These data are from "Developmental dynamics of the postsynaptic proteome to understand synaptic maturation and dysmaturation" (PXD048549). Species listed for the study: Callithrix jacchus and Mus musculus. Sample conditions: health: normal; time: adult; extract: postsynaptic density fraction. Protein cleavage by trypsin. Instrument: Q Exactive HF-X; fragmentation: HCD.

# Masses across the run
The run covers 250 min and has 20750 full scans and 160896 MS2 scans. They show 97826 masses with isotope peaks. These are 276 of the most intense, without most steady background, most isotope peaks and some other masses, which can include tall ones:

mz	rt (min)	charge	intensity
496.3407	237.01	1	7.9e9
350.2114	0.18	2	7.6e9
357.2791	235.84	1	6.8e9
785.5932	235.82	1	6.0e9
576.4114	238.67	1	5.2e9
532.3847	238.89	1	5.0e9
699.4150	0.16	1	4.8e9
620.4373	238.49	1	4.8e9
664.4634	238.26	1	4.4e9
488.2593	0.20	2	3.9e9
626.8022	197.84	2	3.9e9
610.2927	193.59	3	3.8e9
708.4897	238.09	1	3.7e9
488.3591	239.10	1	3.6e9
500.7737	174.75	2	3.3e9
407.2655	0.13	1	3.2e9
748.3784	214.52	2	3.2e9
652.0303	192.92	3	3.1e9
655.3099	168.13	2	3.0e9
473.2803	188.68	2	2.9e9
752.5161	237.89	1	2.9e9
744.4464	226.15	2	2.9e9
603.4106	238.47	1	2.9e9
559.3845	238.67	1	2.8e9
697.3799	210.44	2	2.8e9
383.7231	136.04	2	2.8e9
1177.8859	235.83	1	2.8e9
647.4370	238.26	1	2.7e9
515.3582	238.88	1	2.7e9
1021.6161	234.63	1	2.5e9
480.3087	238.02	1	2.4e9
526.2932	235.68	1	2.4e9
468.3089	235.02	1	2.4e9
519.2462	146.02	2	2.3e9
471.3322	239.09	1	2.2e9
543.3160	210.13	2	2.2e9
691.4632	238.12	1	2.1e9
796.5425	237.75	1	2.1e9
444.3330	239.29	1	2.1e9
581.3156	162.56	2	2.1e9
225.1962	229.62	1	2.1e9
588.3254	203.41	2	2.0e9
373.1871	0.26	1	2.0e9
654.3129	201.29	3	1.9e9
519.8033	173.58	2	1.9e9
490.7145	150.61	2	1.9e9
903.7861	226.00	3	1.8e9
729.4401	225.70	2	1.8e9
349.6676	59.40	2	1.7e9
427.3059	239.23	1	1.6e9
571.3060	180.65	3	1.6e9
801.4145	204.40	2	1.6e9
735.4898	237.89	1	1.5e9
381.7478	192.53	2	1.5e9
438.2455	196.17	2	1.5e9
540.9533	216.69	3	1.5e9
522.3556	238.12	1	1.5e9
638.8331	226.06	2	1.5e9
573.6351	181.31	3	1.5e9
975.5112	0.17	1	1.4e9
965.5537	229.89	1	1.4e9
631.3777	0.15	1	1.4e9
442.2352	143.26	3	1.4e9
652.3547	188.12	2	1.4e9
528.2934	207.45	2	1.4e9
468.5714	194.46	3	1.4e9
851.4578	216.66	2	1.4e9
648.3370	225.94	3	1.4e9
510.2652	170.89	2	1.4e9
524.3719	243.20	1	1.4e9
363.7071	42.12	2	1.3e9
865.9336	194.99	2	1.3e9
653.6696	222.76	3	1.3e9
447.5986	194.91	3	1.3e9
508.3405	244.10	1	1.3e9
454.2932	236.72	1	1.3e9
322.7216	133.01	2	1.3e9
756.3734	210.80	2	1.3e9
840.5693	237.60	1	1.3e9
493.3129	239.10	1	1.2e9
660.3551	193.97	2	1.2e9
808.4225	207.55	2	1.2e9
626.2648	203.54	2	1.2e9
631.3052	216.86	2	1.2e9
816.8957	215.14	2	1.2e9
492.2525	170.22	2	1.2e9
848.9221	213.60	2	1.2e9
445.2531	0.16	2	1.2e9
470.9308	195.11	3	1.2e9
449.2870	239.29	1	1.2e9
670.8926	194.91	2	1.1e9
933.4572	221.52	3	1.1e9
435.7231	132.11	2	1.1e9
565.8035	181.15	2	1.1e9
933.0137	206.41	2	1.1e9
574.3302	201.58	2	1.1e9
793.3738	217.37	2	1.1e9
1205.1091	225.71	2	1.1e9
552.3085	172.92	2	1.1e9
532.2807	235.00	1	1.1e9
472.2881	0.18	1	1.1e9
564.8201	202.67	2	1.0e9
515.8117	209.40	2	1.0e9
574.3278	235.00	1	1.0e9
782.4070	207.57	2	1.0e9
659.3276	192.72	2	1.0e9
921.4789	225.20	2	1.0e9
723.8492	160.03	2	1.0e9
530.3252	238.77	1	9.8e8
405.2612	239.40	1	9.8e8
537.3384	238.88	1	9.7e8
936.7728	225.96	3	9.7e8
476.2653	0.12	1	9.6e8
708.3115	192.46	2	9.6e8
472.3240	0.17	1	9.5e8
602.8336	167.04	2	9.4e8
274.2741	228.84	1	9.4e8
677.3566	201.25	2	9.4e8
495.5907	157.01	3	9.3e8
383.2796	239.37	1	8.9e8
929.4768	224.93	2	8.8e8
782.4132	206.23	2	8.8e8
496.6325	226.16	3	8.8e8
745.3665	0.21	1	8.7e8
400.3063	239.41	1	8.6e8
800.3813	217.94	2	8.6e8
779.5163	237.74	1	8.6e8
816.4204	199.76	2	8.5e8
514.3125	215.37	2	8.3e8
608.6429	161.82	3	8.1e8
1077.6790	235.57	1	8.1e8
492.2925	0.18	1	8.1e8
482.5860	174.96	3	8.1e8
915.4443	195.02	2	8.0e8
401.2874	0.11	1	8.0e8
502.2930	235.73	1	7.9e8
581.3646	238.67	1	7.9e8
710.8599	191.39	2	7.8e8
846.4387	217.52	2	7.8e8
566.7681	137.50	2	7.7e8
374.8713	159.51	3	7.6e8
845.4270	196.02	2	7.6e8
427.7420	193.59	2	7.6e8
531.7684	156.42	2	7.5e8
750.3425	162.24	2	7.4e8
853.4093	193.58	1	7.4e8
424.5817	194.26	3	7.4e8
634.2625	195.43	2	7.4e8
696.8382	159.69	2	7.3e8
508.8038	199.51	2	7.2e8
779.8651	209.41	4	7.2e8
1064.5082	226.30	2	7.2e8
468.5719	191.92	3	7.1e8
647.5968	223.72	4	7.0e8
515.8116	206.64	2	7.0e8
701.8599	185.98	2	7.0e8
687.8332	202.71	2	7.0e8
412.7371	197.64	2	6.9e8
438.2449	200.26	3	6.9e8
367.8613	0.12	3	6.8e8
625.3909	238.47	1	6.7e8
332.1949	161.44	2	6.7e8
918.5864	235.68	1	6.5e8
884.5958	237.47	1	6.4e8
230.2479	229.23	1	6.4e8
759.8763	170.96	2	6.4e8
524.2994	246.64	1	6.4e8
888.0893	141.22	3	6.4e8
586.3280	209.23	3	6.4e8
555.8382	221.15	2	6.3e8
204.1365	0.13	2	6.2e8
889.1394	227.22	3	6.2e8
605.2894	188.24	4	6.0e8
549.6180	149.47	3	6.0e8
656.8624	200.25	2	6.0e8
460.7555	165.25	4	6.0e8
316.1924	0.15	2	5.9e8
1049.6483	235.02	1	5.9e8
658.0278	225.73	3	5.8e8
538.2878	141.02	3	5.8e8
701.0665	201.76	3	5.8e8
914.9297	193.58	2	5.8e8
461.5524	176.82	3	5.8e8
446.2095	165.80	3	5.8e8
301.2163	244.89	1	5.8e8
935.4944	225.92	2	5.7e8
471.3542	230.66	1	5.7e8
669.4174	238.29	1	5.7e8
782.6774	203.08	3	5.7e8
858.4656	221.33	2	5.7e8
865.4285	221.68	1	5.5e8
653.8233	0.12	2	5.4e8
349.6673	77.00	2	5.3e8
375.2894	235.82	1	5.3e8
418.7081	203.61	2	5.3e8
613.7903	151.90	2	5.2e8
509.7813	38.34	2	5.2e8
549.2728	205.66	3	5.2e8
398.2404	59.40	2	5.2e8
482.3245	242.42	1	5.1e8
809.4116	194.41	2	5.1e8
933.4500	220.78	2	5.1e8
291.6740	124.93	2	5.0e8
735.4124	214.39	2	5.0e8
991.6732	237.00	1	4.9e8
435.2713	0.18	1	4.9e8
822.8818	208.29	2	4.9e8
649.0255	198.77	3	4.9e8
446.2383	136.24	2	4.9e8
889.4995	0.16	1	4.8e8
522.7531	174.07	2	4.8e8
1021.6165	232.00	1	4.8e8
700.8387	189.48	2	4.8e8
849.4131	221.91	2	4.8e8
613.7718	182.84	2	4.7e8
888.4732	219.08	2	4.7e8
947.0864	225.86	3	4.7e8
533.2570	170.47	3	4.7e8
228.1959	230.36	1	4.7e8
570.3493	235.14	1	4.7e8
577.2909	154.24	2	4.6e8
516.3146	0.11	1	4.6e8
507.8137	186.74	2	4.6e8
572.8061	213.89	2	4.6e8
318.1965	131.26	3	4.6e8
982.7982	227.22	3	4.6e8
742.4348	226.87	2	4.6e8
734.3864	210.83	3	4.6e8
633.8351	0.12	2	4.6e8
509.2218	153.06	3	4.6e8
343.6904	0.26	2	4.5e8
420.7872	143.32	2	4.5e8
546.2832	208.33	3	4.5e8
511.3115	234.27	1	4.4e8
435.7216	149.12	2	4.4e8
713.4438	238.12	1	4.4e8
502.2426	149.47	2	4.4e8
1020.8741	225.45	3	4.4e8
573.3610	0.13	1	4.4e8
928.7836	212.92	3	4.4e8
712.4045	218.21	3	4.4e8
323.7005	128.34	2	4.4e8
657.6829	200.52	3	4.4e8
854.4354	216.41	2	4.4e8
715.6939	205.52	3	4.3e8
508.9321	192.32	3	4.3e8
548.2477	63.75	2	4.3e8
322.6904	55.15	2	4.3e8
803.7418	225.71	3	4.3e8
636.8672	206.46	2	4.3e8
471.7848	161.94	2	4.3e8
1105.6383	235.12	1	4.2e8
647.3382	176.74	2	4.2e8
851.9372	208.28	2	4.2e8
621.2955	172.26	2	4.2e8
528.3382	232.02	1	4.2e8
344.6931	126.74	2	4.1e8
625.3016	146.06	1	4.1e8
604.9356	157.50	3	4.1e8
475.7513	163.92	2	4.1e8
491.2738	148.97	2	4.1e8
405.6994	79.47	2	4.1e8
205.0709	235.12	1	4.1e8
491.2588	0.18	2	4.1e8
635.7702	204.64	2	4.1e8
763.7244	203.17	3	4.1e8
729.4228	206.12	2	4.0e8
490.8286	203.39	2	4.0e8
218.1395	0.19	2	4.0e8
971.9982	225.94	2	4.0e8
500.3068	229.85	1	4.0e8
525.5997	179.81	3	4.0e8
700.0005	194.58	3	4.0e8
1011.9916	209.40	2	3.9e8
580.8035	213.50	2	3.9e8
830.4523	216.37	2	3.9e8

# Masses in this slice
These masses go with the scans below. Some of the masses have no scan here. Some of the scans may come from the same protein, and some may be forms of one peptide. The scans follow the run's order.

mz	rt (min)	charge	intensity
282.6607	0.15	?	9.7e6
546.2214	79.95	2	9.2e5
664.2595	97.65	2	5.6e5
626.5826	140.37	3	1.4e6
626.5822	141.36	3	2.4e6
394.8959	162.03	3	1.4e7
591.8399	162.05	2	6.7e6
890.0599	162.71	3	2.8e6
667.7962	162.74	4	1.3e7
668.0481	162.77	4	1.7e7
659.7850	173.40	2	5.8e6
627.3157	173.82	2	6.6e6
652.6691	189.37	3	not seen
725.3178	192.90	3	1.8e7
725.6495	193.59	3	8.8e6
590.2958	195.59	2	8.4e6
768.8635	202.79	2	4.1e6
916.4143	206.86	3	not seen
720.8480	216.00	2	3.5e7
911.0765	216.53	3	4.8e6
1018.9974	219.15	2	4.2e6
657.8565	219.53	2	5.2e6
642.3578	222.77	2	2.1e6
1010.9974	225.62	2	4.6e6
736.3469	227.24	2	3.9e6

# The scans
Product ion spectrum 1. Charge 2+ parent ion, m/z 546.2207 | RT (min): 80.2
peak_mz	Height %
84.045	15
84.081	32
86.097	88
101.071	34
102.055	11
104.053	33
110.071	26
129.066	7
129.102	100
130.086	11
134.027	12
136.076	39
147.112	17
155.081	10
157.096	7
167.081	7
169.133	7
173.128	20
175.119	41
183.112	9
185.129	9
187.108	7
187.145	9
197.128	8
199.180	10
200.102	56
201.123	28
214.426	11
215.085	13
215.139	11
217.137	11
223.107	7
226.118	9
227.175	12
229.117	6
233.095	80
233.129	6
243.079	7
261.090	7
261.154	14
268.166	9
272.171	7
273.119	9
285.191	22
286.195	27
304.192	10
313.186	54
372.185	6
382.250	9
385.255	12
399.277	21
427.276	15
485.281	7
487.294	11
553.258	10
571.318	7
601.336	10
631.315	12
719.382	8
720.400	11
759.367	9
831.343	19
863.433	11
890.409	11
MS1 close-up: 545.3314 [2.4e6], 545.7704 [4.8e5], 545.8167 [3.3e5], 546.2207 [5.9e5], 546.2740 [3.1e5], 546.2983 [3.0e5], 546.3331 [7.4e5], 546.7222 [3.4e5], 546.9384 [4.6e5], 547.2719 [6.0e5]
Peak assignments: 84.05 [immonium E-H2O]; 84.08 [immonium K-NH3]; 102.06 [immonium E]; 129.10 [y_1-H2O]; 130.09 [y_1-NH3]; 134.03 [a_1]; 136.08 [immonium Y]; 147.11 [y_1]; 233.10 [a_2]; 243.08 [b_2-H2O]; 261.09 [b_2]; 261.15 [y_2]; 372.19 [y_3-H2O]; 553.26 [y_4]; 831.34 [y_6]
Ranking: {"C(+58.01)VDYYENK": "60%"}
From: Cytoplasmic FMR1-interacting protein 2 (Cyfip2, Q5SQX6, Mus musculus), if the peptide is right

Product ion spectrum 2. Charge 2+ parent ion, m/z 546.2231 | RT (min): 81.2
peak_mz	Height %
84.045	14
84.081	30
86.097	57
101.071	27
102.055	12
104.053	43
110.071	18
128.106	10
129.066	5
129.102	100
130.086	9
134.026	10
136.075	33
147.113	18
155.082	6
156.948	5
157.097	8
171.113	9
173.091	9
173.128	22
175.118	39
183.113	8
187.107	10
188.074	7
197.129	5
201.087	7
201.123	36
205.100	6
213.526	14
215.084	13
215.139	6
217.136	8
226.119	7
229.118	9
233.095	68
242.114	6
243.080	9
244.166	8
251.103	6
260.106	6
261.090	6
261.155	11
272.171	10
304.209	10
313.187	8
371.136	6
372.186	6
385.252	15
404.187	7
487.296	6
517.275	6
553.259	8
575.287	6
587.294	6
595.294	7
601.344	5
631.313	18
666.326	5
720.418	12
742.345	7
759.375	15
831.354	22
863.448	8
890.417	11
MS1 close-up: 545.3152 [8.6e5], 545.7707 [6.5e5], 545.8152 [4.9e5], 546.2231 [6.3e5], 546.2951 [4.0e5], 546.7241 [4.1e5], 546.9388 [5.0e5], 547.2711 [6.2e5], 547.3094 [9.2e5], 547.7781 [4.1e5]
Peak assignments: 84.05 [immonium E-H2O]; 84.08 [immonium K-NH3]; 102.06 [immonium E]; 129.10 [y_1-H2O]; 130.09 [y_1-NH3]; 134.03 [a_1]; 136.08 [immonium Y]; 147.11 [y_1]; 233.10 [a_2]; 243.08 [b_2-H2O]; 261.09 [b_2]; 261.16 [y_2]; 372.19 [y_3-H2O]; 553.26 [y_4]; 831.35 [y_6]
Ranking: {"C(+58.01)VDYYENK": "65%"}
From: Cytoplasmic FMR1-interacting protein 2 (Cyfip2, Q5SQX6, Mus musculus), if the peptide is right

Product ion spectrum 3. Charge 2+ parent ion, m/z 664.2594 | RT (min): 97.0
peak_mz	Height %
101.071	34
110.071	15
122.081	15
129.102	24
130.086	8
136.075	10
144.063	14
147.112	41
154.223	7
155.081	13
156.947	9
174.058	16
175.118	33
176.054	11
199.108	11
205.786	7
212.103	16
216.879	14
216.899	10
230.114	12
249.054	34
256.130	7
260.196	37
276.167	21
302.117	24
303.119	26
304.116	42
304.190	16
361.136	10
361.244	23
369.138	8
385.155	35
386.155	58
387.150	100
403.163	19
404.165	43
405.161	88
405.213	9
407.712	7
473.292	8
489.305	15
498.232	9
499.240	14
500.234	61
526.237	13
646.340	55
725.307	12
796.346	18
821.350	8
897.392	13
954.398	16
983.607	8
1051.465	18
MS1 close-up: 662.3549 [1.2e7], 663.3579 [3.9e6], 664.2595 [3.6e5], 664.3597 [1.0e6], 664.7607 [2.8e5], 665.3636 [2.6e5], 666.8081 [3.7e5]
Peak assignments: 136.08 [immonium Y]; 175.12 [y_1]; 249.05 [a_2]; 526.24 [y_9(2+)]; 725.31 [y_5]; 796.35 [y_6]; 897.39 [y_7]; 1051.47 [y_9]
Ranking: {"DC(+58.01)PGTAEEYER": "90%"}
From: Cytoplasmic FMR1-interacting protein 2 (Cyfip2, Q5SQX6, Mus musculus)

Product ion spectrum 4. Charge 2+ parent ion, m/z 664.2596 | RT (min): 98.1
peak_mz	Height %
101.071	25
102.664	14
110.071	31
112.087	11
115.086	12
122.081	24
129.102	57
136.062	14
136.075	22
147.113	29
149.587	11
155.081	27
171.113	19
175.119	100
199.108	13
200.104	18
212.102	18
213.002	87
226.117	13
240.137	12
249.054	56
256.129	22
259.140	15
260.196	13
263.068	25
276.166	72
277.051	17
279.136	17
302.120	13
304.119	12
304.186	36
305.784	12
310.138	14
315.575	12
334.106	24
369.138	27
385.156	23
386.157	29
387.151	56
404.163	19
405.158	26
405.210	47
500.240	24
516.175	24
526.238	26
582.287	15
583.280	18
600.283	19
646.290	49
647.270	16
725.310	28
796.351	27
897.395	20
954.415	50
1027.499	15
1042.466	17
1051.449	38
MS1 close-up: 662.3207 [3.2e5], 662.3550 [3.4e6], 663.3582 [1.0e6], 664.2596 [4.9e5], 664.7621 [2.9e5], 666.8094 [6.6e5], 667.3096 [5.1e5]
Same precursor as scan 3. Shared peaks include scan 3's y_1, y_5, y_6, y_7 and y_9(2+).
Peak assignments: 112.09 [immonium R-NH3]; 136.08 [immonium Y]; 175.12 [y_1]; 249.05 [a_2]; 256.13 [int(PGT)]; 277.05 [b_2]; 526.24 [y_9(2+)]; 725.31 [y_5]; 796.35 [y_6]; 897.40 [y_7]; 954.42 [y_8]
Ranking: {"DC(+58.01)PGTAEEYER": "99%"}
From: Cytoplasmic FMR1-interacting protein 2 (Cyfip2, Q5SQX6, Mus musculus)

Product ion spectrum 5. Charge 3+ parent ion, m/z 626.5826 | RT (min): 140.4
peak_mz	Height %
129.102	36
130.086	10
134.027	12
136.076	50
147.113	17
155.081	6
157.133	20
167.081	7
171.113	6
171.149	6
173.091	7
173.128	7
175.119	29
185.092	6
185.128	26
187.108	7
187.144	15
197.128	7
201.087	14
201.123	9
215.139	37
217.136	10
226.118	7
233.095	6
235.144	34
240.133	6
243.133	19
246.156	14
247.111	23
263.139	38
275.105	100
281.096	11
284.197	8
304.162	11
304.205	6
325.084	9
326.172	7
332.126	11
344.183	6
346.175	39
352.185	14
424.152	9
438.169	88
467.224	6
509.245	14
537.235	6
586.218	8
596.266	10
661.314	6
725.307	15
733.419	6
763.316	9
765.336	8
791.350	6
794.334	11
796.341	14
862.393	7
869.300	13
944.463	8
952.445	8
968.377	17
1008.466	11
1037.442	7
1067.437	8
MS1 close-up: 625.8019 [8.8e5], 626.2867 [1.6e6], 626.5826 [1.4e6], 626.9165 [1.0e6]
Relative to scan 4, this peptide measures about 550.22 Da heavier. Recurring here: scan 4's y_1, y_5 and y_6.
Peak assignments: 136.08 [immonium Y]; 175.12 [y_1]; 281.10 [a_2]; 304.16 [y_2]; 467.22 [y_3]; 596.27 [y_4]; 725.31 [y_5]; 796.34 [y_6]
Ranking: {"FC(+58.01)NKDC(+58.01)PGTAEEYER": "90%"}
From: Cytoplasmic FMR1-interacting protein 2 (Cyfip2, Q5SQX6, Mus musculus)

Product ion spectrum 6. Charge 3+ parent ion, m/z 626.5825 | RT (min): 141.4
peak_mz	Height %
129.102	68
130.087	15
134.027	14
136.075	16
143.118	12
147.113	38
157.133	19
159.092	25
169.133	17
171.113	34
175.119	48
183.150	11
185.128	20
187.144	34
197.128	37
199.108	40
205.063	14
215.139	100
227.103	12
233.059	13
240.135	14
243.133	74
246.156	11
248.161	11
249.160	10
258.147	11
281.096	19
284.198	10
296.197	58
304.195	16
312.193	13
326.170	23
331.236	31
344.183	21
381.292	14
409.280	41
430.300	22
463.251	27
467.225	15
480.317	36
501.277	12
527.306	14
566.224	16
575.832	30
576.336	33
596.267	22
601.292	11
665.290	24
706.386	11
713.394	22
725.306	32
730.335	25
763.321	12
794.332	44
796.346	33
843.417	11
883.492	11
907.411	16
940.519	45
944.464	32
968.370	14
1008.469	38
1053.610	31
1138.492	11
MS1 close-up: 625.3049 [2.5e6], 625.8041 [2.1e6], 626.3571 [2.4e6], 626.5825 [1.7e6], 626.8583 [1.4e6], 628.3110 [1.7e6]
Same precursor as scan 5. The peaks in common include scan 5's y_1, y_3, y_4, y_5 and y_6.
Peak assignments: 136.08 [immonium Y]; 175.12 [y_1]; 281.10 [a_2]; 467.23 [y_3]; 596.27 [y_4]; 725.31 [y_5]; 796.35 [y_6]
Ranking: {"FC(+58.01)NKDC(+58.01)PGTAEEYER": "90%"}
From: Cytoplasmic FMR1-interacting protein 2 (Cyfip2, Q5SQX6, Mus musculus)

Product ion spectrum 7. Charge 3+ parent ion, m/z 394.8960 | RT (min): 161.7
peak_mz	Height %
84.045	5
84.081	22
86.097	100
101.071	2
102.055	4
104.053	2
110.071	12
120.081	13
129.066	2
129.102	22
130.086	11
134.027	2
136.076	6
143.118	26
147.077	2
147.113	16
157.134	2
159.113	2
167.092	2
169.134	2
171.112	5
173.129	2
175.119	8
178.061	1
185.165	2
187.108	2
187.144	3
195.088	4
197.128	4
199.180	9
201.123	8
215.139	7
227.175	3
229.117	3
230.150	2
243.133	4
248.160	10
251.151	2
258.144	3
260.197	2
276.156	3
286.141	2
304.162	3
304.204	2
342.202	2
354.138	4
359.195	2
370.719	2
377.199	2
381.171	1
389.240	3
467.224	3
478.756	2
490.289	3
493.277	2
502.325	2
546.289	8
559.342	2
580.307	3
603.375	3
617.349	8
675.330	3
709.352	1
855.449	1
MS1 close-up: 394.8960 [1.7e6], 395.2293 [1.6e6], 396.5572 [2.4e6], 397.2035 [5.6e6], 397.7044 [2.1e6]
Peak assignments: 84.05 [immonium E-H2O]; 84.08 [immonium K-NH3]; 86.10 [immonium L/I]; 102.06 [immonium E]; 110.07 [immonium H]; 129.10 [y_1-H2O]; 130.09 [y_1-NH3]; 147.11 [y_1]; 187.14 [int(LT-CO)]; 197.13 [int(LT-H2O)]; 199.18 [a_2]; 215.14 [int(LT)]; 227.18 [b_2]; 230.15 [y_2-H2O]; 243.13 [int(LE)]; 248.16 [y_2]; 251.15 [int(HI)]; 354.14 [int(TDH)]; 359.20 [y_3-H2O]; 370.72 [y_6(2+)]; 377.20 [y_3]; 467.22 [int(LTDH)]; 478.76 [y_8(2+)]; 490.29 [y_4]; 493.28 [int(HILE)]; 580.31 [b_5]; 603.38 [y_5]; 855.45 [y_7]
Ranking: {"ILTDHILETK": "99%"}
From: Cytoplasmic FMR1-interacting protein 2 (Cyfip2, Q5SQX6, Mus musculus) (or a close relative)

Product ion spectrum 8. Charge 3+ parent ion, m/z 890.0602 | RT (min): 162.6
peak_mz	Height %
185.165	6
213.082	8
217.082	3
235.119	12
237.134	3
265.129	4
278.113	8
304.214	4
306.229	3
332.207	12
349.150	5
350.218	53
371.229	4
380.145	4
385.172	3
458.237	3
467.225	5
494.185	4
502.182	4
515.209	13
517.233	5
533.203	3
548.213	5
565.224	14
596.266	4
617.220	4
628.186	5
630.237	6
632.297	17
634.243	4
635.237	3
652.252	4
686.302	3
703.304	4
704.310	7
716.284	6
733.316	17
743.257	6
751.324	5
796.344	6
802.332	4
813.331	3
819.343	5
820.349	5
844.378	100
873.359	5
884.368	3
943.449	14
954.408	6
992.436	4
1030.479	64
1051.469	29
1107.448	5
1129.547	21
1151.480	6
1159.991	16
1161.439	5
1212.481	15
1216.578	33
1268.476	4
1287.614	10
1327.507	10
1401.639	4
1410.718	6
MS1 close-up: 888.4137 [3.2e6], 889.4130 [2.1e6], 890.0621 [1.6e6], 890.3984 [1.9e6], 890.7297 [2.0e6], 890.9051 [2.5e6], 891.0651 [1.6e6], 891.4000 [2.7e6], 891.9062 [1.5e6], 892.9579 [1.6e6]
Against scan 5, the neutral mass is about 790.43 Da heavier. Shared peaks include scan 5's y_3, y_4 and y_6.
Peak assignments: 185.17 [a_2]; 332.21 [b_3-H2O]; 350.22 [b_3]; 467.23 [y_3]; 517.23 [y_9-H2O(2+)]; 596.27 [y_4]; 796.34 [y_6]; 819.34 [y_20(3+)]; 954.41 [y_8]; 1051.47 [y_9]; 1159.99 [y_19(2+)]; 1212.48 [y_10]; 1327.51 [y_11]
Ranking: {"LVHPTDKFC(+58.01)NKDC(+58.01)PGTAEEYER": "90%"}
From: Cytoplasmic FMR1-interacting protein 2 (Cyfip2, Q5SQX6, Mus musculus)
Further peaks fit a co-eluting peptide: TDYNASVSVPDSSGPER, 2+, precursor 890.91. Ions: 217.08 [b_2]; 380.15 [b_3]; 458.24 [y_4]; 494.19 [b_4]; 565.22 [b_5]; 632.30 [y_6]; 652.25 [b_6]; 751.32 [b_7]; 844.38 [y_8]; 943.45 [y_9]; 1030.48 [y_10]; 1129.55 [y_11]; 1216.58 [y_12]; 1287.61 [y_13]

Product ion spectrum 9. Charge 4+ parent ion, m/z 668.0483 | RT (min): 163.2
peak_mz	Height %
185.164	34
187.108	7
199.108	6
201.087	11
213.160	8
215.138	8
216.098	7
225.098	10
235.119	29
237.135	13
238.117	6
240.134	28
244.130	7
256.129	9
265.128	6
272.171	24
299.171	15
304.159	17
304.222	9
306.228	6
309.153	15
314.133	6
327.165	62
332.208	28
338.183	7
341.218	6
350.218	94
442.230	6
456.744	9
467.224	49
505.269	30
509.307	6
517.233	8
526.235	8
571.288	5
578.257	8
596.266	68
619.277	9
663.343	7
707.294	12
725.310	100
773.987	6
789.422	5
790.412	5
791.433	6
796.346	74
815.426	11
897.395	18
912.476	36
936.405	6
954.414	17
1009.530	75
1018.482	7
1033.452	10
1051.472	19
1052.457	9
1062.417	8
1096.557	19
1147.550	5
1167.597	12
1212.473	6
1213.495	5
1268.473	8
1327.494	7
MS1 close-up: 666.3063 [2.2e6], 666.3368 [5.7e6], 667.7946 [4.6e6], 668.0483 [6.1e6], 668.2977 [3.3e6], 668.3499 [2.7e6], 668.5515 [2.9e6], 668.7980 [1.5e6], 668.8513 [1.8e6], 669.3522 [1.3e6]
Peak assignments: 185.16 [a_2]; 199.11 [int(PT)]; 201.09 [int(AE)]; 213.16 [b_2]; 235.12 [int(HP)]; 237.14 [int(VH)]; 238.12 [int(PGT-H2O)]; 244.13 [int(DK)]; 256.13 [int(PGT)]; 304.16 [y_2]; 314.13 [int(PTD)]; 327.17 [int(PGTA)]; 332.21 [b_3-H2O]; 350.22 [b_3]; 442.23 [int(PTDK)]; 467.22 [y_3]; 517.23 [y_9-H2O(2+)]; 526.24 [y_9(2+)]; 578.26 [y_4-H2O]; 596.27 [y_4]; 663.34 [b_6]; 707.29 [y_5-H2O]; 725.31 [y_5]; 791.43 [b_7]; 796.35 [y_6]; 897.40 [y_7]; 936.41 [y_8-H2O]; 954.41 [y_8]; 1033.45 [y_9-H2O]; 1051.47 [y_9]; 1212.47 [y_10]; 1327.49 [y_11]
Ranking: {"LVHPTDKFC(+58.01)NKDC(+58.01)PGTAEEYER via the M+1 peak": "98%"}
From: Cytoplasmic FMR1-interacting protein 2 (Cyfip2, Q5SQX6, Mus musculus)

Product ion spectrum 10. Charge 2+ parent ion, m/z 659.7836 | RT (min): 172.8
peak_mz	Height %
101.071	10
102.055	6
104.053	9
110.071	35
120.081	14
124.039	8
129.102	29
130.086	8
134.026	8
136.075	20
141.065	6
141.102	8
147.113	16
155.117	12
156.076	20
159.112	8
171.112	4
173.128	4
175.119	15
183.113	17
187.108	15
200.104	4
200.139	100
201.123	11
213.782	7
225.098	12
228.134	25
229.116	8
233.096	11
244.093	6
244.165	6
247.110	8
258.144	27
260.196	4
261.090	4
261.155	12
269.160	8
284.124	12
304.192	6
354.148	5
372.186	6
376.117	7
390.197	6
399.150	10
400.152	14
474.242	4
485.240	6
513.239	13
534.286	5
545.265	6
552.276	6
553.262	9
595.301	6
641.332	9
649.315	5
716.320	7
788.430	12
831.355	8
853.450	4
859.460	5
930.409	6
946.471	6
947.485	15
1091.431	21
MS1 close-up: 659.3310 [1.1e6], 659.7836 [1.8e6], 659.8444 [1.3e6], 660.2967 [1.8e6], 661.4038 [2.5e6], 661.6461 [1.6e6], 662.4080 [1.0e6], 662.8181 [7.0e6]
Peak assignments: 102.06 [immonium E]; 129.10 [y_1-H2O]; 130.09 [y_1-NH3]; 136.08 [immonium Y]; 147.11 [y_1]; 200.14 [a_2]; 228.13 [b_2]; 261.16 [y_2]; 372.19 [y_3-H2O]; 376.12 [int(C(+58.01)VD)]; 390.20 [y_3]; 553.26 [y_4]; 716.32 [y_5]; 831.36 [y_6]; 930.41 [y_7]; 1091.43 [y_8]
Ranking: {"NIC(+58.01)VDYYENK": "99%"}
From: Cytoplasmic FMR1-interacting protein 2 (Cyfip2, Q5SQX6, Mus musculus)

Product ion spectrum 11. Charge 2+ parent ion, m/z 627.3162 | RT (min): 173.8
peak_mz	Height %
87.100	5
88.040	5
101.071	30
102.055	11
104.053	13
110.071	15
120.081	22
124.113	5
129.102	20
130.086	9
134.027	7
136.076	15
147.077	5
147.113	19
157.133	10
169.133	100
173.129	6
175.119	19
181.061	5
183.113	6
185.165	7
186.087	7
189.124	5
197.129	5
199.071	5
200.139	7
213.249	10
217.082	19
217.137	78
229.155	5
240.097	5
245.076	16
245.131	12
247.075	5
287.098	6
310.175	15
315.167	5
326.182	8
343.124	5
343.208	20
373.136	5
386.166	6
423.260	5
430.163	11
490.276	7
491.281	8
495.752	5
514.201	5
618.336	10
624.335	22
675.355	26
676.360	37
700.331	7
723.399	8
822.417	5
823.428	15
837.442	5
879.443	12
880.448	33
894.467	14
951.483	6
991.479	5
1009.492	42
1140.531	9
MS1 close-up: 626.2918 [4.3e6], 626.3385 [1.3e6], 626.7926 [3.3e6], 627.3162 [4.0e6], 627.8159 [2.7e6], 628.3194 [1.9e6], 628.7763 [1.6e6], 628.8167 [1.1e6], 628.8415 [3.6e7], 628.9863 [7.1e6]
Peak assignments: 88.04 [immonium D]; 104.05 [immonium M]; 129.10 [y_1-H2O]; 130.09 [y_1-NH3]; 136.08 [immonium Y]; 147.11 [y_1]; 217.14 [a_2]; 245.13 [b_2]; 287.10 [int(DGN)]; 310.18 [y_2]; 315.17 [int(SNI)]; 386.17 [int(DGNV)]; 423.26 [y_3]; 514.20 [b_5-NH3]; 624.34 [y_5]; 723.40 [y_6]; 837.44 [y_7]; 894.47 [y_8]; 991.48 [y_9-H2O]; 1009.49 [y_9]; 1140.53 [y_10]
Ranking: {"LMDGNVSNIYK": "99%"}
From: Cytoplasmic FMR1-interacting protein 2 (Cyfip2, Q5SQX6, Mus musculus)

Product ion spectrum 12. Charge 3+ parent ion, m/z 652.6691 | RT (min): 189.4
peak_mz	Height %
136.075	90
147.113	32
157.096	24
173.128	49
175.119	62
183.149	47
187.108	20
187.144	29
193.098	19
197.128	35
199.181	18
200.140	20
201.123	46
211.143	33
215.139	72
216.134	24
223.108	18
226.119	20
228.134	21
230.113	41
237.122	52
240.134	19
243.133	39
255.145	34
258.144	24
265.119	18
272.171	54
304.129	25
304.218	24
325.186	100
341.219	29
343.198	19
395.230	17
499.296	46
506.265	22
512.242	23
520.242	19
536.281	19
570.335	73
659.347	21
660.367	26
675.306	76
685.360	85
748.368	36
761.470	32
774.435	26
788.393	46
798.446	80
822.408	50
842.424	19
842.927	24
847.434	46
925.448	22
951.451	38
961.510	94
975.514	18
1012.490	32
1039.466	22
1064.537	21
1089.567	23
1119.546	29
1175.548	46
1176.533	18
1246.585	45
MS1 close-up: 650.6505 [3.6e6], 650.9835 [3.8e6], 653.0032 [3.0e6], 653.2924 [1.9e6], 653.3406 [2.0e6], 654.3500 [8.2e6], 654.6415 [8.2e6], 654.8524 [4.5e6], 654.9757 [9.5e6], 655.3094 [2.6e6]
Peak assignments: 136.08 [immonium Y]; 175.12 [y_1]; 255.15 [b_3-H2O]; 325.19 [int(PLN)]; 341.22 [int(LNI)]; 512.24 [y_4]; 675.31 [y_5]; 788.39 [y_6]; 842.42 [y_14(2+)]; 842.93 [y_14(2+) M+1]; 925.45 [y_7]; 1012.49 [y_8]; 1175.55 [y_9]; 1246.59 [y_10]
Ranking: {"GSKPLNIAYSHIYSSYR": "99%"}
From: Cytoplasmic FMR1-interacting protein 2 (Cyfip2, Q5SQX6, Mus musculus)

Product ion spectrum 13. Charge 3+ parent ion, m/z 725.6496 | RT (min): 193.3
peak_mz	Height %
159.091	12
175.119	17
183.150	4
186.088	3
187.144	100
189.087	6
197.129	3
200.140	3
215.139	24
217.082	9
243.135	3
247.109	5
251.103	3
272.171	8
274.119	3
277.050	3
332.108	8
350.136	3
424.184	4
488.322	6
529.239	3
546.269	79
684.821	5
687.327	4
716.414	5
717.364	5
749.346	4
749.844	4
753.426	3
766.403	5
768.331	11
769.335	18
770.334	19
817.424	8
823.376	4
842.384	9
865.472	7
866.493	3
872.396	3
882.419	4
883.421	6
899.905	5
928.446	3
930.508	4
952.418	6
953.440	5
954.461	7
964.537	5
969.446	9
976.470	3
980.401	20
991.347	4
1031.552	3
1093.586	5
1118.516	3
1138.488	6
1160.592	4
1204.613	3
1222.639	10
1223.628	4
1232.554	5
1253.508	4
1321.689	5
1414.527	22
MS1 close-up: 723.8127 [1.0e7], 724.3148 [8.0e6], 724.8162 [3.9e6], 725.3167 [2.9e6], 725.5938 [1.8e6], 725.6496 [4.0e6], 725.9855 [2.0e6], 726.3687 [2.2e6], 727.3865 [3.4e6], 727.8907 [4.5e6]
Peak assignments: 159.09 [immonium W]; 175.12 [y_1]; 187.14 [a_2]; 197.13 [b_2-H2O]; 215.14 [b_2]; 277.05 [int(C(+58.01)D)]; 424.18 [int(PPND)]; 529.24 [y_4-NH3]; 546.27 [y_4]; 684.82 [y_12(2+)]; 749.35 [y_13(2+)]; 749.84 [y_13(2+) M+1]; 842.38 [y_14(2+)]; 872.40 [y_7]; 899.91 [y_15(2+)]; 952.42 [y_8-NH3]; 969.45 [y_8]; 980.40 [y_16(2+)]
Ranking: {"TIC(+58.01)DWEGGREPPNDPC(+58.01)LR via the M+1 peak": "99%"}
From: Cytoplasmic FMR1-interacting protein 2 (Cyfip2, Q5SQX6, Mus musculus)

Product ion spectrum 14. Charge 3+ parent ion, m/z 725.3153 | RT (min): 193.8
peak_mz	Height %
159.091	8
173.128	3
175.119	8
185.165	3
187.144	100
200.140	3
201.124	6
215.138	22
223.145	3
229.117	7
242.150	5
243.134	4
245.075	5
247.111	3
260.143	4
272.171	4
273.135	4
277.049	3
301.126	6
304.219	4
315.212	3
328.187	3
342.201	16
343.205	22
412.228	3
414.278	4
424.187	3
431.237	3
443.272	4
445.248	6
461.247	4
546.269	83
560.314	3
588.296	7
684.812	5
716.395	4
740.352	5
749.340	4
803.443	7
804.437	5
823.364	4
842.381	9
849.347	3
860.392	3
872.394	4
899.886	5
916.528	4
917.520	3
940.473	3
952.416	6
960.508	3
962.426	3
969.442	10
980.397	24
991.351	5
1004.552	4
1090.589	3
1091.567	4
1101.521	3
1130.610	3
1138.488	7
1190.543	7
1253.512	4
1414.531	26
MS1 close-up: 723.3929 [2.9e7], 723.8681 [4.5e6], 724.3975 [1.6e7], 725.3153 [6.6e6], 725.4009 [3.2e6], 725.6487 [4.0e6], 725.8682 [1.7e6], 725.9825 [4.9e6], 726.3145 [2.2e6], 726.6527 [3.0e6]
Peak assignments: 159.09 [immonium W]; 175.12 [y_1]; 187.14 [a_2]; 215.14 [b_2]; 277.05 [int(C(+58.01)D)]; 546.27 [y_4]; 684.81 [y_12(2+)]; 749.34 [y_13(2+)]; 842.38 [y_14(2+)]; 872.39 [y_7]; 899.89 [y_15(2+)]; 952.42 [y_8-NH3]; 969.44 [y_8]; 980.40 [y_16(2+)]
Ranking: {"TIC(+58.01)DWEGGREPPNDPC(+58.01)LR": "99%"}
From: Cytoplasmic FMR1-interacting protein 2 (Cyfip2, Q5SQX6, Mus musculus)

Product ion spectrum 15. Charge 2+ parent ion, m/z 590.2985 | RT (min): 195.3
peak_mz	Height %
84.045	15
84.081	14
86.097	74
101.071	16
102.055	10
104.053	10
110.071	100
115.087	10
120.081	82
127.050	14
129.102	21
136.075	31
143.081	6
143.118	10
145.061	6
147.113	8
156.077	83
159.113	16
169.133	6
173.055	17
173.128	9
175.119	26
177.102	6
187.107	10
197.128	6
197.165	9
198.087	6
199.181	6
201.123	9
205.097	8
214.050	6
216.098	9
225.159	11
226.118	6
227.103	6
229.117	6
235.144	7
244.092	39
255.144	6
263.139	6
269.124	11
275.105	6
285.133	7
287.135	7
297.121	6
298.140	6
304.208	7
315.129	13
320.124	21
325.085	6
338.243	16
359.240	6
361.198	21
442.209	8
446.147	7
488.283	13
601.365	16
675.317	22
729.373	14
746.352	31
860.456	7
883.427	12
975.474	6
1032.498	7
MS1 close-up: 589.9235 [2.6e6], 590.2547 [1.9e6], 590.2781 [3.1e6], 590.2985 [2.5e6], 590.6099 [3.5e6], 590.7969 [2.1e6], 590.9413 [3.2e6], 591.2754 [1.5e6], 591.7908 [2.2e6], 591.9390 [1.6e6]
Peak assignments: 84.05 [immonium E-H2O]; 86.10 [immonium L/I]; 101.07 [immonium Q]; 102.06 [immonium E]; 104.05 [immonium M]; 120.08 [immonium F]; 175.12 [y_1]; 177.10 [a_2]; 205.10 [b_2]; 320.12 [b_3]; 359.24 [y_3]; 488.28 [y_4]; 601.37 [y_5]; 860.46 [y_7]; 1032.50 [y_9]
Ranking: {"FGDMQIELAR": "90%"}
From: Cytoplasmic FMR1-interacting protein 2 (Cyfip2, Q5SQX6, Mus musculus) (or a close relative)

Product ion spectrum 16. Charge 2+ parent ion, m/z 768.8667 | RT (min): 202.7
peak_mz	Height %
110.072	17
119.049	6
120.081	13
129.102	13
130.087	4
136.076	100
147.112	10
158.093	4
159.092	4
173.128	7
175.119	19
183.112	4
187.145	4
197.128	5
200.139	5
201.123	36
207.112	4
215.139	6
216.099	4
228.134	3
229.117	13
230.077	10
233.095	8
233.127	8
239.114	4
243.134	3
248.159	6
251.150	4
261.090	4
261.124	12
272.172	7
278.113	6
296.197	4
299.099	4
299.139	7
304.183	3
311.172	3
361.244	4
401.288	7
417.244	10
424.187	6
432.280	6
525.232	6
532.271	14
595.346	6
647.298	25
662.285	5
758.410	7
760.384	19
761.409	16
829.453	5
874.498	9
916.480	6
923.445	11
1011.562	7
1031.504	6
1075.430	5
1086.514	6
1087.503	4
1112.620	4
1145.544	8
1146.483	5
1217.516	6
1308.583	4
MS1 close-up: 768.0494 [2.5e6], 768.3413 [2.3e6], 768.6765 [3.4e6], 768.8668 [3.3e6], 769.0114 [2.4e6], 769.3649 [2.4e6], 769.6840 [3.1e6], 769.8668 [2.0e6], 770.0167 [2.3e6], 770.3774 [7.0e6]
Peak assignments: 129.10 [y_1-H2O]; 130.09 [y_1-NH3]; 136.08 [immonium Y]; 147.11 [y_1]; 201.12 [a_2]; 229.12 [b_2]; 248.16 [y_2]; 361.24 [y_3]; 432.28 [y_4]; 595.35 [y_5]; 758.41 [y_6]; 829.45 [y_7]; 916.48 [y_8]; 1031.50 [y_9]; 1145.54 [y_10]
Ranking: {"DLYNDSAYYALTK": "99%"}
From: Cytoplasmic FMR1-interacting protein 2 (Cyfip2, Q5SQX6, Mus musculus)

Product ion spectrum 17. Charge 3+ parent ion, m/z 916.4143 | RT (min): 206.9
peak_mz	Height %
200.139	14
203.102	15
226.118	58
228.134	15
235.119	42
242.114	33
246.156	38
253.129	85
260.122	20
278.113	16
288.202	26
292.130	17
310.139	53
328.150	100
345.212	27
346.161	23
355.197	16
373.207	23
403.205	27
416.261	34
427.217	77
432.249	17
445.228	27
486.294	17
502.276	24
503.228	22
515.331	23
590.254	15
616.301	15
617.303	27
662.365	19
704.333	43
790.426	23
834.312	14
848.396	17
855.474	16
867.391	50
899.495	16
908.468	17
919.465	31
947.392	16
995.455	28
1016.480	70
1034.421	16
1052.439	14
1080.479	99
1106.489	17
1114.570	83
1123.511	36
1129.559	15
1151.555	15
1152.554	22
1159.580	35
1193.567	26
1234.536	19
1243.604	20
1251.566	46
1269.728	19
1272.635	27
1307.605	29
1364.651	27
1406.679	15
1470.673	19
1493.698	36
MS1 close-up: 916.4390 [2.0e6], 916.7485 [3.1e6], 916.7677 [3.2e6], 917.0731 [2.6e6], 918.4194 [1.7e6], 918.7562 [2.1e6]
Peak assignments: 288.20 [y_2]; 416.26 [y_3]; 503.23 [int(PQYN)]; 515.33 [y_4]; 662.37 [y_5]; 790.43 [y_6]; 834.31 [b_7-H2O]; 848.40 [y_13(2+)]; 855.47 [y_7-CH4SO]; 919.47 [y_7]; 947.39 [b_8-H2O]; 1016.48 [y_8-CH4SO]; 1034.42 [b_9-H2O]; 1052.44 [b_9]; 1080.48 [y_8]; 1193.57 [y_9]; 1243.60 [y_10-CH4SO]; 1307.61 [y_10]; 1406.68 [y_11-CH4SO]; 1470.67 [y_11]
Ranking: {"WTC(+58.01)TQSSISPQYNIC(+58.01)EQM(+15.99)VQIR": "90%"}
From: Cytoplasmic FMR1-interacting protein 2 (Cyfip2, Q5SQX6, Mus musculus)

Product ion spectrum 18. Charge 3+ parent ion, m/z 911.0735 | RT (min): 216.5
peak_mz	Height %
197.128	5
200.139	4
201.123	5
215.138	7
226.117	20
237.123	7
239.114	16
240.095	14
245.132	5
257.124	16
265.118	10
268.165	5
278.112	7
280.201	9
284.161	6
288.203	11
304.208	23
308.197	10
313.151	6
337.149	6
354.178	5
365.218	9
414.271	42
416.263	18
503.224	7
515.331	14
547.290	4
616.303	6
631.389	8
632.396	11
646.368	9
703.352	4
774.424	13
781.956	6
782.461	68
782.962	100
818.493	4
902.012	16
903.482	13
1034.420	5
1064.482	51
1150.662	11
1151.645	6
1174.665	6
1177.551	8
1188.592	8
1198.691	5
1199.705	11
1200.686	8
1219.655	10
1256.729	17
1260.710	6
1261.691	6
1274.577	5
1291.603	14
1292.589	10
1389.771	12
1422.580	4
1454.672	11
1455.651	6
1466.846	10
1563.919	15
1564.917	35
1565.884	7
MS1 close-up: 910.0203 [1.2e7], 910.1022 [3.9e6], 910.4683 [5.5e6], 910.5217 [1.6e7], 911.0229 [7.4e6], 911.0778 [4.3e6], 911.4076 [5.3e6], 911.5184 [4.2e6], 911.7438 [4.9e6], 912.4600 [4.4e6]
Against scan 17, the neutral mass is about 16.02 Da lighter. Shared peaks include scan 17's y_2, y_3 and y_4. Shifted by that mass: scan 17's y_9 to 1177.55, y_10 to 1291.60, y_11 to 1454.67.
Peak assignments: 288.20 [y_2]; 313.15 [int(SPQ)]; 416.26 [y_3]; 503.22 [int(PQYN)]; 515.33 [y_4]; 616.30 [int(PQYNI)]; 646.37 [y_5]; 774.42 [y_6]; 903.48 [y_7]; 1034.42 [b_9-H2O]; 1064.48 [y_8]; 1177.55 [y_9]; 1274.58 [y_10-NH3]; 1291.60 [y_10]; 1422.58 [b_12-H2O]; 1454.67 [y_11]
Ranking: {"WTC(+58.01)TQSSISPQYNIC(+58.01)EQMVQIR": "90%"}
From: Cytoplasmic FMR1-interacting protein 2 (Cyfip2, Q5SQX6, Mus musculus)

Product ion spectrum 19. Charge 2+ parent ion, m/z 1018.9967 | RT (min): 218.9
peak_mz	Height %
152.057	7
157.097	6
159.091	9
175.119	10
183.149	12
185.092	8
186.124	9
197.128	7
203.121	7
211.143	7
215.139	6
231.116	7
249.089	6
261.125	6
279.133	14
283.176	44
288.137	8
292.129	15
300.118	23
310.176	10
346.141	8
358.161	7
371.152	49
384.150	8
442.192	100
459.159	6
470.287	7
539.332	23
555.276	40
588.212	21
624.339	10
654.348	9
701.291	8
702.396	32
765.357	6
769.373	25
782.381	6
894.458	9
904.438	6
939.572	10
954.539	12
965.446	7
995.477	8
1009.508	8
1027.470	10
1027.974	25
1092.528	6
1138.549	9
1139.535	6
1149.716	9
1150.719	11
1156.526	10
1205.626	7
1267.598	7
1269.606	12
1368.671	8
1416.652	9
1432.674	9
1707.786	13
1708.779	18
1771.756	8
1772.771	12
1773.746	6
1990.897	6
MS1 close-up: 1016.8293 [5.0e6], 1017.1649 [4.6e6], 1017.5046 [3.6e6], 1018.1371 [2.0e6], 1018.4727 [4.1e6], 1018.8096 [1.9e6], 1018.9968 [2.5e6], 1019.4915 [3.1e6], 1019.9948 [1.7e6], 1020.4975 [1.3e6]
Relative to scan 11, this peptide measures about 783.36 Da heavier. Shared peaks include that scan's y_2, y_5, y_8 and y_9.
Peak assignments: 203.12 [a_2]; 231.12 [b_2]; 288.14 [b_3]; 310.18 [y_2]; 624.34 [y_5]; 894.46 [y_8]; 1009.51 [y_9]; 1092.53 [y_10-CH4SO]; 1156.53 [y_10]; 1269.61 [y_11]; 1368.67 [y_12-CH4SO]; 1432.67 [y_12]
Ranking: {"VMGFGLYLM(+15.99)DGNVSNIYK": "90%"}
From: Cytoplasmic FMR1-interacting protein 2 (Cyfip2, Q5SQX6, Mus musculus)

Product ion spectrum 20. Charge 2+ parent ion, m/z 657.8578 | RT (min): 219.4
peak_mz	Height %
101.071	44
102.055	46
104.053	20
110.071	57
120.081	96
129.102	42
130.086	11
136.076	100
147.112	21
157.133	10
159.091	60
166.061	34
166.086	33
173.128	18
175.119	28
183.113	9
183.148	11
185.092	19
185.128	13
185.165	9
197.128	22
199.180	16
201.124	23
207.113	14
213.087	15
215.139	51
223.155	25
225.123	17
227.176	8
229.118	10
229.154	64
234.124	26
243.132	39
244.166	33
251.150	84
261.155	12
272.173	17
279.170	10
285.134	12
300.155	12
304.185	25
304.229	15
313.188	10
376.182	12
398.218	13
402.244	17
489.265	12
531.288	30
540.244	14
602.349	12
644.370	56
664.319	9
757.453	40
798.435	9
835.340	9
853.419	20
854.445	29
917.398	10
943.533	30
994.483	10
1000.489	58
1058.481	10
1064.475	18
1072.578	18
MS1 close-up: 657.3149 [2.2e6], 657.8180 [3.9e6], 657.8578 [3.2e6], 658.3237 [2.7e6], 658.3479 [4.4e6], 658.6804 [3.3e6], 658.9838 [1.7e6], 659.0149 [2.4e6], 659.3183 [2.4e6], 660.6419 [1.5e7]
Peak assignments: 102.06 [a_1]; 159.09 [immonium W]; 175.12 [y_1]; 215.14 [a_2]; 225.12 [b_2-H2O]; 243.13 [b_2]; 402.24 [y_3]; 531.29 [y_4]; 540.24 [b_4-H2O]; 644.37 [y_5]; 757.45 [y_6]; 943.53 [y_7]; 1072.58 [y_8]
Ranking: {"ELEWLLEINR": "99%"}
From: Cytoplasmic FMR1-interacting protein 2 (Cyfip2, Q5SQX6, Mus musculus)

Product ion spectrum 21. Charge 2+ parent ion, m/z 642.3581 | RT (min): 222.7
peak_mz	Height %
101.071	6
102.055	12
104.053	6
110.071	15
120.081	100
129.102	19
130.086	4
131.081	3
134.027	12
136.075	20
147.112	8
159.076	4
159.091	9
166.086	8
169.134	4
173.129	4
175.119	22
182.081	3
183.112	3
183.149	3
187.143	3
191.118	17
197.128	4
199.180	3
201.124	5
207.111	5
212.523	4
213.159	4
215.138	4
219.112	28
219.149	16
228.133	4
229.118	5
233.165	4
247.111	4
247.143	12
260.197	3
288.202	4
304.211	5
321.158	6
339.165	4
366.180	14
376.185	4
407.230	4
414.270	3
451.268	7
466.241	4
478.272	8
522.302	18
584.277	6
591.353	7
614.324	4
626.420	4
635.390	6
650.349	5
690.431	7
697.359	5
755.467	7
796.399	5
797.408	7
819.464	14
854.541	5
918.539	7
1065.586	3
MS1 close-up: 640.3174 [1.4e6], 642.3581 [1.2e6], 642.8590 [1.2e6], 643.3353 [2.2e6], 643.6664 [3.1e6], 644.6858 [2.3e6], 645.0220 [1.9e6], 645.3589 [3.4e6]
Peak assignments: 102.06 [immonium E]; 104.05 [immonium M]; 120.08 [immonium F]; 129.10 [y_1-H2O]; 130.09 [y_1-NH3]; 147.11 [y_1]; 191.12 [a_2]; 201.12 [int(VE-CO)]; 213.16 [int(VI)]; 219.11 [b_2]; 219.15 [int(FV-CO)]; 229.12 [int(VE)]; 247.14 [int(FV)]; 260.20 [y_2]; 366.18 [b_3]; 376.19 [int(FVE)]; 407.23 [y_3]; 414.27 [y_4-CH4SO]; 478.27 [y_4]; 591.35 [y_5]; 626.42 [y_6-CH4SO]; 690.43 [y_6]; 755.47 [y_7-CH4SO]; 819.46 [y_7]; 918.54 [y_8]; 1065.59 [y_9]
Ranking: {"FAFVEVIAM(+15.99)IK": "99%"}
From: Cytoplasmic FMR1-interacting protein 2 (Cyfip2, Q5SQX6, Mus musculus)

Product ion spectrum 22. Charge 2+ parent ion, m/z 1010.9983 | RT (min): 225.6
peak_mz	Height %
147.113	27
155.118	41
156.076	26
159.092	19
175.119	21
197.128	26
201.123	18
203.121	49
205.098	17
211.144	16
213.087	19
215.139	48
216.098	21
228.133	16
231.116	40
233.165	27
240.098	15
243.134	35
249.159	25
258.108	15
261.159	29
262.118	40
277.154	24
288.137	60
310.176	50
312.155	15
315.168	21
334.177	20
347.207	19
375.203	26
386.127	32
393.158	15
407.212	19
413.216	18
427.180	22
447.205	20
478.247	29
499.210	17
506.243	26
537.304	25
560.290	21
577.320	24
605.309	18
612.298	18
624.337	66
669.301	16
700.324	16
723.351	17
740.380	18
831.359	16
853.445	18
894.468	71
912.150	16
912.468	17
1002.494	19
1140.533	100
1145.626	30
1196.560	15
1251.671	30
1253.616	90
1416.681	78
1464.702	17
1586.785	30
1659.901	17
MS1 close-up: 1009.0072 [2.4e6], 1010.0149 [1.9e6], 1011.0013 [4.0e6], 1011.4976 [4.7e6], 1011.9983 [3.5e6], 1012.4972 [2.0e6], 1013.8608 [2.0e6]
Relative to scan 19, the neutral mass is about 16.00 Da lighter. Shared peaks include that scan's b_2, b_3, y_2, y_5 and y_8. Moved by the same mass: that scan's y_10 to 1140.53, y_11 to 1253.62, y_12 to 1416.68.
Peak assignments: 147.11 [y_1]; 203.12 [a_2]; 205.10 [int(GF)]; 228.13 [int(NI)]; 231.12 [b_2]; 249.16 [int(LY-CO)]; 262.12 [int(GFG)]; 277.15 [int(LY)]; 288.14 [b_3]; 310.18 [y_2]; 315.17 [int(SNI)]; 334.18 [int(GLY)]; 375.20 [int(GFGL)]; 393.16 [int(MGFG)]; 537.30 [y_4]; 577.32 [a_6]; 605.31 [b_6]; 624.34 [y_5]; 894.47 [y_8]; 1140.53 [y_10]; 1253.62 [y_11]; 1416.68 [y_12]; 1586.79 [y_14]
Ranking: {"VMGFGLYLMDGNVSNIYK": "99%"}
From: Cytoplasmic FMR1-interacting protein 2 (Cyfip2, Q5SQX6, Mus musculus)

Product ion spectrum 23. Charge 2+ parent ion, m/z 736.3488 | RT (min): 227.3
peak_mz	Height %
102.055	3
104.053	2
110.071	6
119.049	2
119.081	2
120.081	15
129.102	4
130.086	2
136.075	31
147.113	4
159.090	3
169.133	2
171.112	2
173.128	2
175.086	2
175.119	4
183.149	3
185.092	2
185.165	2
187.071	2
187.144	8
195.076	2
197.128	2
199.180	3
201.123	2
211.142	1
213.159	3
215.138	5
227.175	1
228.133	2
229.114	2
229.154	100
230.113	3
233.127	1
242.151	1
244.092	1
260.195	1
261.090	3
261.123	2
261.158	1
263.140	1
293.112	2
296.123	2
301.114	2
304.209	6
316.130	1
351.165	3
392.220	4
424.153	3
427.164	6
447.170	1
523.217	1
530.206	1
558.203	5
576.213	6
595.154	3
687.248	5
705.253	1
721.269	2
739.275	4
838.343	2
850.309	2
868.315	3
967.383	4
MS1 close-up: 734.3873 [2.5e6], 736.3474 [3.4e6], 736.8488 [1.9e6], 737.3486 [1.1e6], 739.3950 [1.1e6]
Peak assignments: 102.06 [a_1]; 104.05 [immonium M]; 136.08 [immonium Y]; 185.09 [int(PS)]; 185.17 [int(VL-CO)]; 211.14 [y_2-H2O]; 213.16 [int(VL)]; 229.15 [y_2]; 233.13 [int(YP-CO)]; 261.09 [int(ME)]; 261.12 [int(YP)]; 263.14 [int(YV)]; 293.11 [int(EY)]; 296.12 [b_3-H2O]; 316.13 [int(PSM)]; 392.22 [y_3]; 424.15 [int(MEY)]; 427.16 [b_4-H2O]; 447.17 [int(PSMM)]; 523.22 [int(MEYV)]; 558.20 [b_5-H2O]; 576.21 [b_5]; 687.25 [b_6-H2O]; 705.25 [b_6]; 739.28 [int(PSMMEY)]; 850.31 [b_7-H2O]; 868.32 [b_7]; 967.38 [b_8]
Ranking: {"EPSMMEYVLYPL": "99%"}
From: Cytoplasmic FMR1-interacting protein 2 (Cyfip2, Q5SQX6, Mus musculus)

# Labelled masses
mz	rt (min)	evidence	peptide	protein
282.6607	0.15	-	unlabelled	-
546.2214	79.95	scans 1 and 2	C(+58.01)VDYYENK (uncertain)	Cyfip2, if the peptide is right
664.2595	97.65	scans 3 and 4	DC(+58.01)PGTAEEYER	Cyfip2
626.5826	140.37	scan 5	FC(+58.01)NKDC(+58.01)PGTAEEYER	Cyfip2
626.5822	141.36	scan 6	FC(+58.01)NKDC(+58.01)PGTAEEYER	Cyfip2
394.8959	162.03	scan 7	ILTDHILETK	Cyfip2 (or a close relative)
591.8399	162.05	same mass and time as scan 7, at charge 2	ILTDHILETK	Cyfip2 (or a close relative)
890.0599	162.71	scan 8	LVHPTDKFC(+58.01)NKDC(+58.01)PGTAEEYER	Cyfip2
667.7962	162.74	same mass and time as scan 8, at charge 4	LVHPTDKFC(+58.01)NKDC(+58.01)PGTAEEYER	Cyfip2
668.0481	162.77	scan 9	LVHPTDKFC(+58.01)NKDC(+58.01)PGTAEEYER via the M+1 peak	Cyfip2
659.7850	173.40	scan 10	NIC(+58.01)VDYYENK	Cyfip2
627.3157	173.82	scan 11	LMDGNVSNIYK	Cyfip2
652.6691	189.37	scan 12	GSKPLNIAYSHIYSSYR	Cyfip2
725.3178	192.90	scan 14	TIC(+58.01)DWEGGREPPNDPC(+58.01)LR	Cyfip2
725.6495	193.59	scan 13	TIC(+58.01)DWEGGREPPNDPC(+58.01)LR via the M+1 peak	Cyfip2
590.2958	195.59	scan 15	FGDMQIELAR	Cyfip2 (or a close relative)
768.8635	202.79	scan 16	DLYNDSAYYALTK	Cyfip2
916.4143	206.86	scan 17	WTC(+58.01)TQSSISPQYNIC(+58.01)EQM(+15.99)VQIR	Cyfip2
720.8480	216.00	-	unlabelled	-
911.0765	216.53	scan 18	WTC(+58.01)TQSSISPQYNIC(+58.01)EQMVQIR	Cyfip2
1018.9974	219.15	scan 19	VMGFGLYLM(+15.99)DGNVSNIYK	Cyfip2
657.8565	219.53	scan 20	ELEWLLEINR	Cyfip2
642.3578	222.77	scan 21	FAFVEVIAM(+15.99)IK	Cyfip2
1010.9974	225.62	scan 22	VMGFGLYLMDGNVSNIYK	Cyfip2
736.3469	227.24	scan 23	EPSMMEYVLYPL	Cyfip2

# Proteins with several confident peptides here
- Scans 3, 4, 5, 6, 7, 8, 9, 10, 11, 12, 13, 14, 15, 16, 17, 18, 19, 20, 21, 22 and 23: 15 peptides of Cytoplasmic FMR1-interacting protein 2 (Cyfip2, Q5SQX6, Mus musculus). These scans cover residues 243-252, 266-283, 308-317, 332-353, 415-436, 448-458, 516-533, 646-680, 796-805 and 889-905 of its 1253 residues. 2 of the peptides could also come from a close relative. Scans 1 and 2 may belong here too.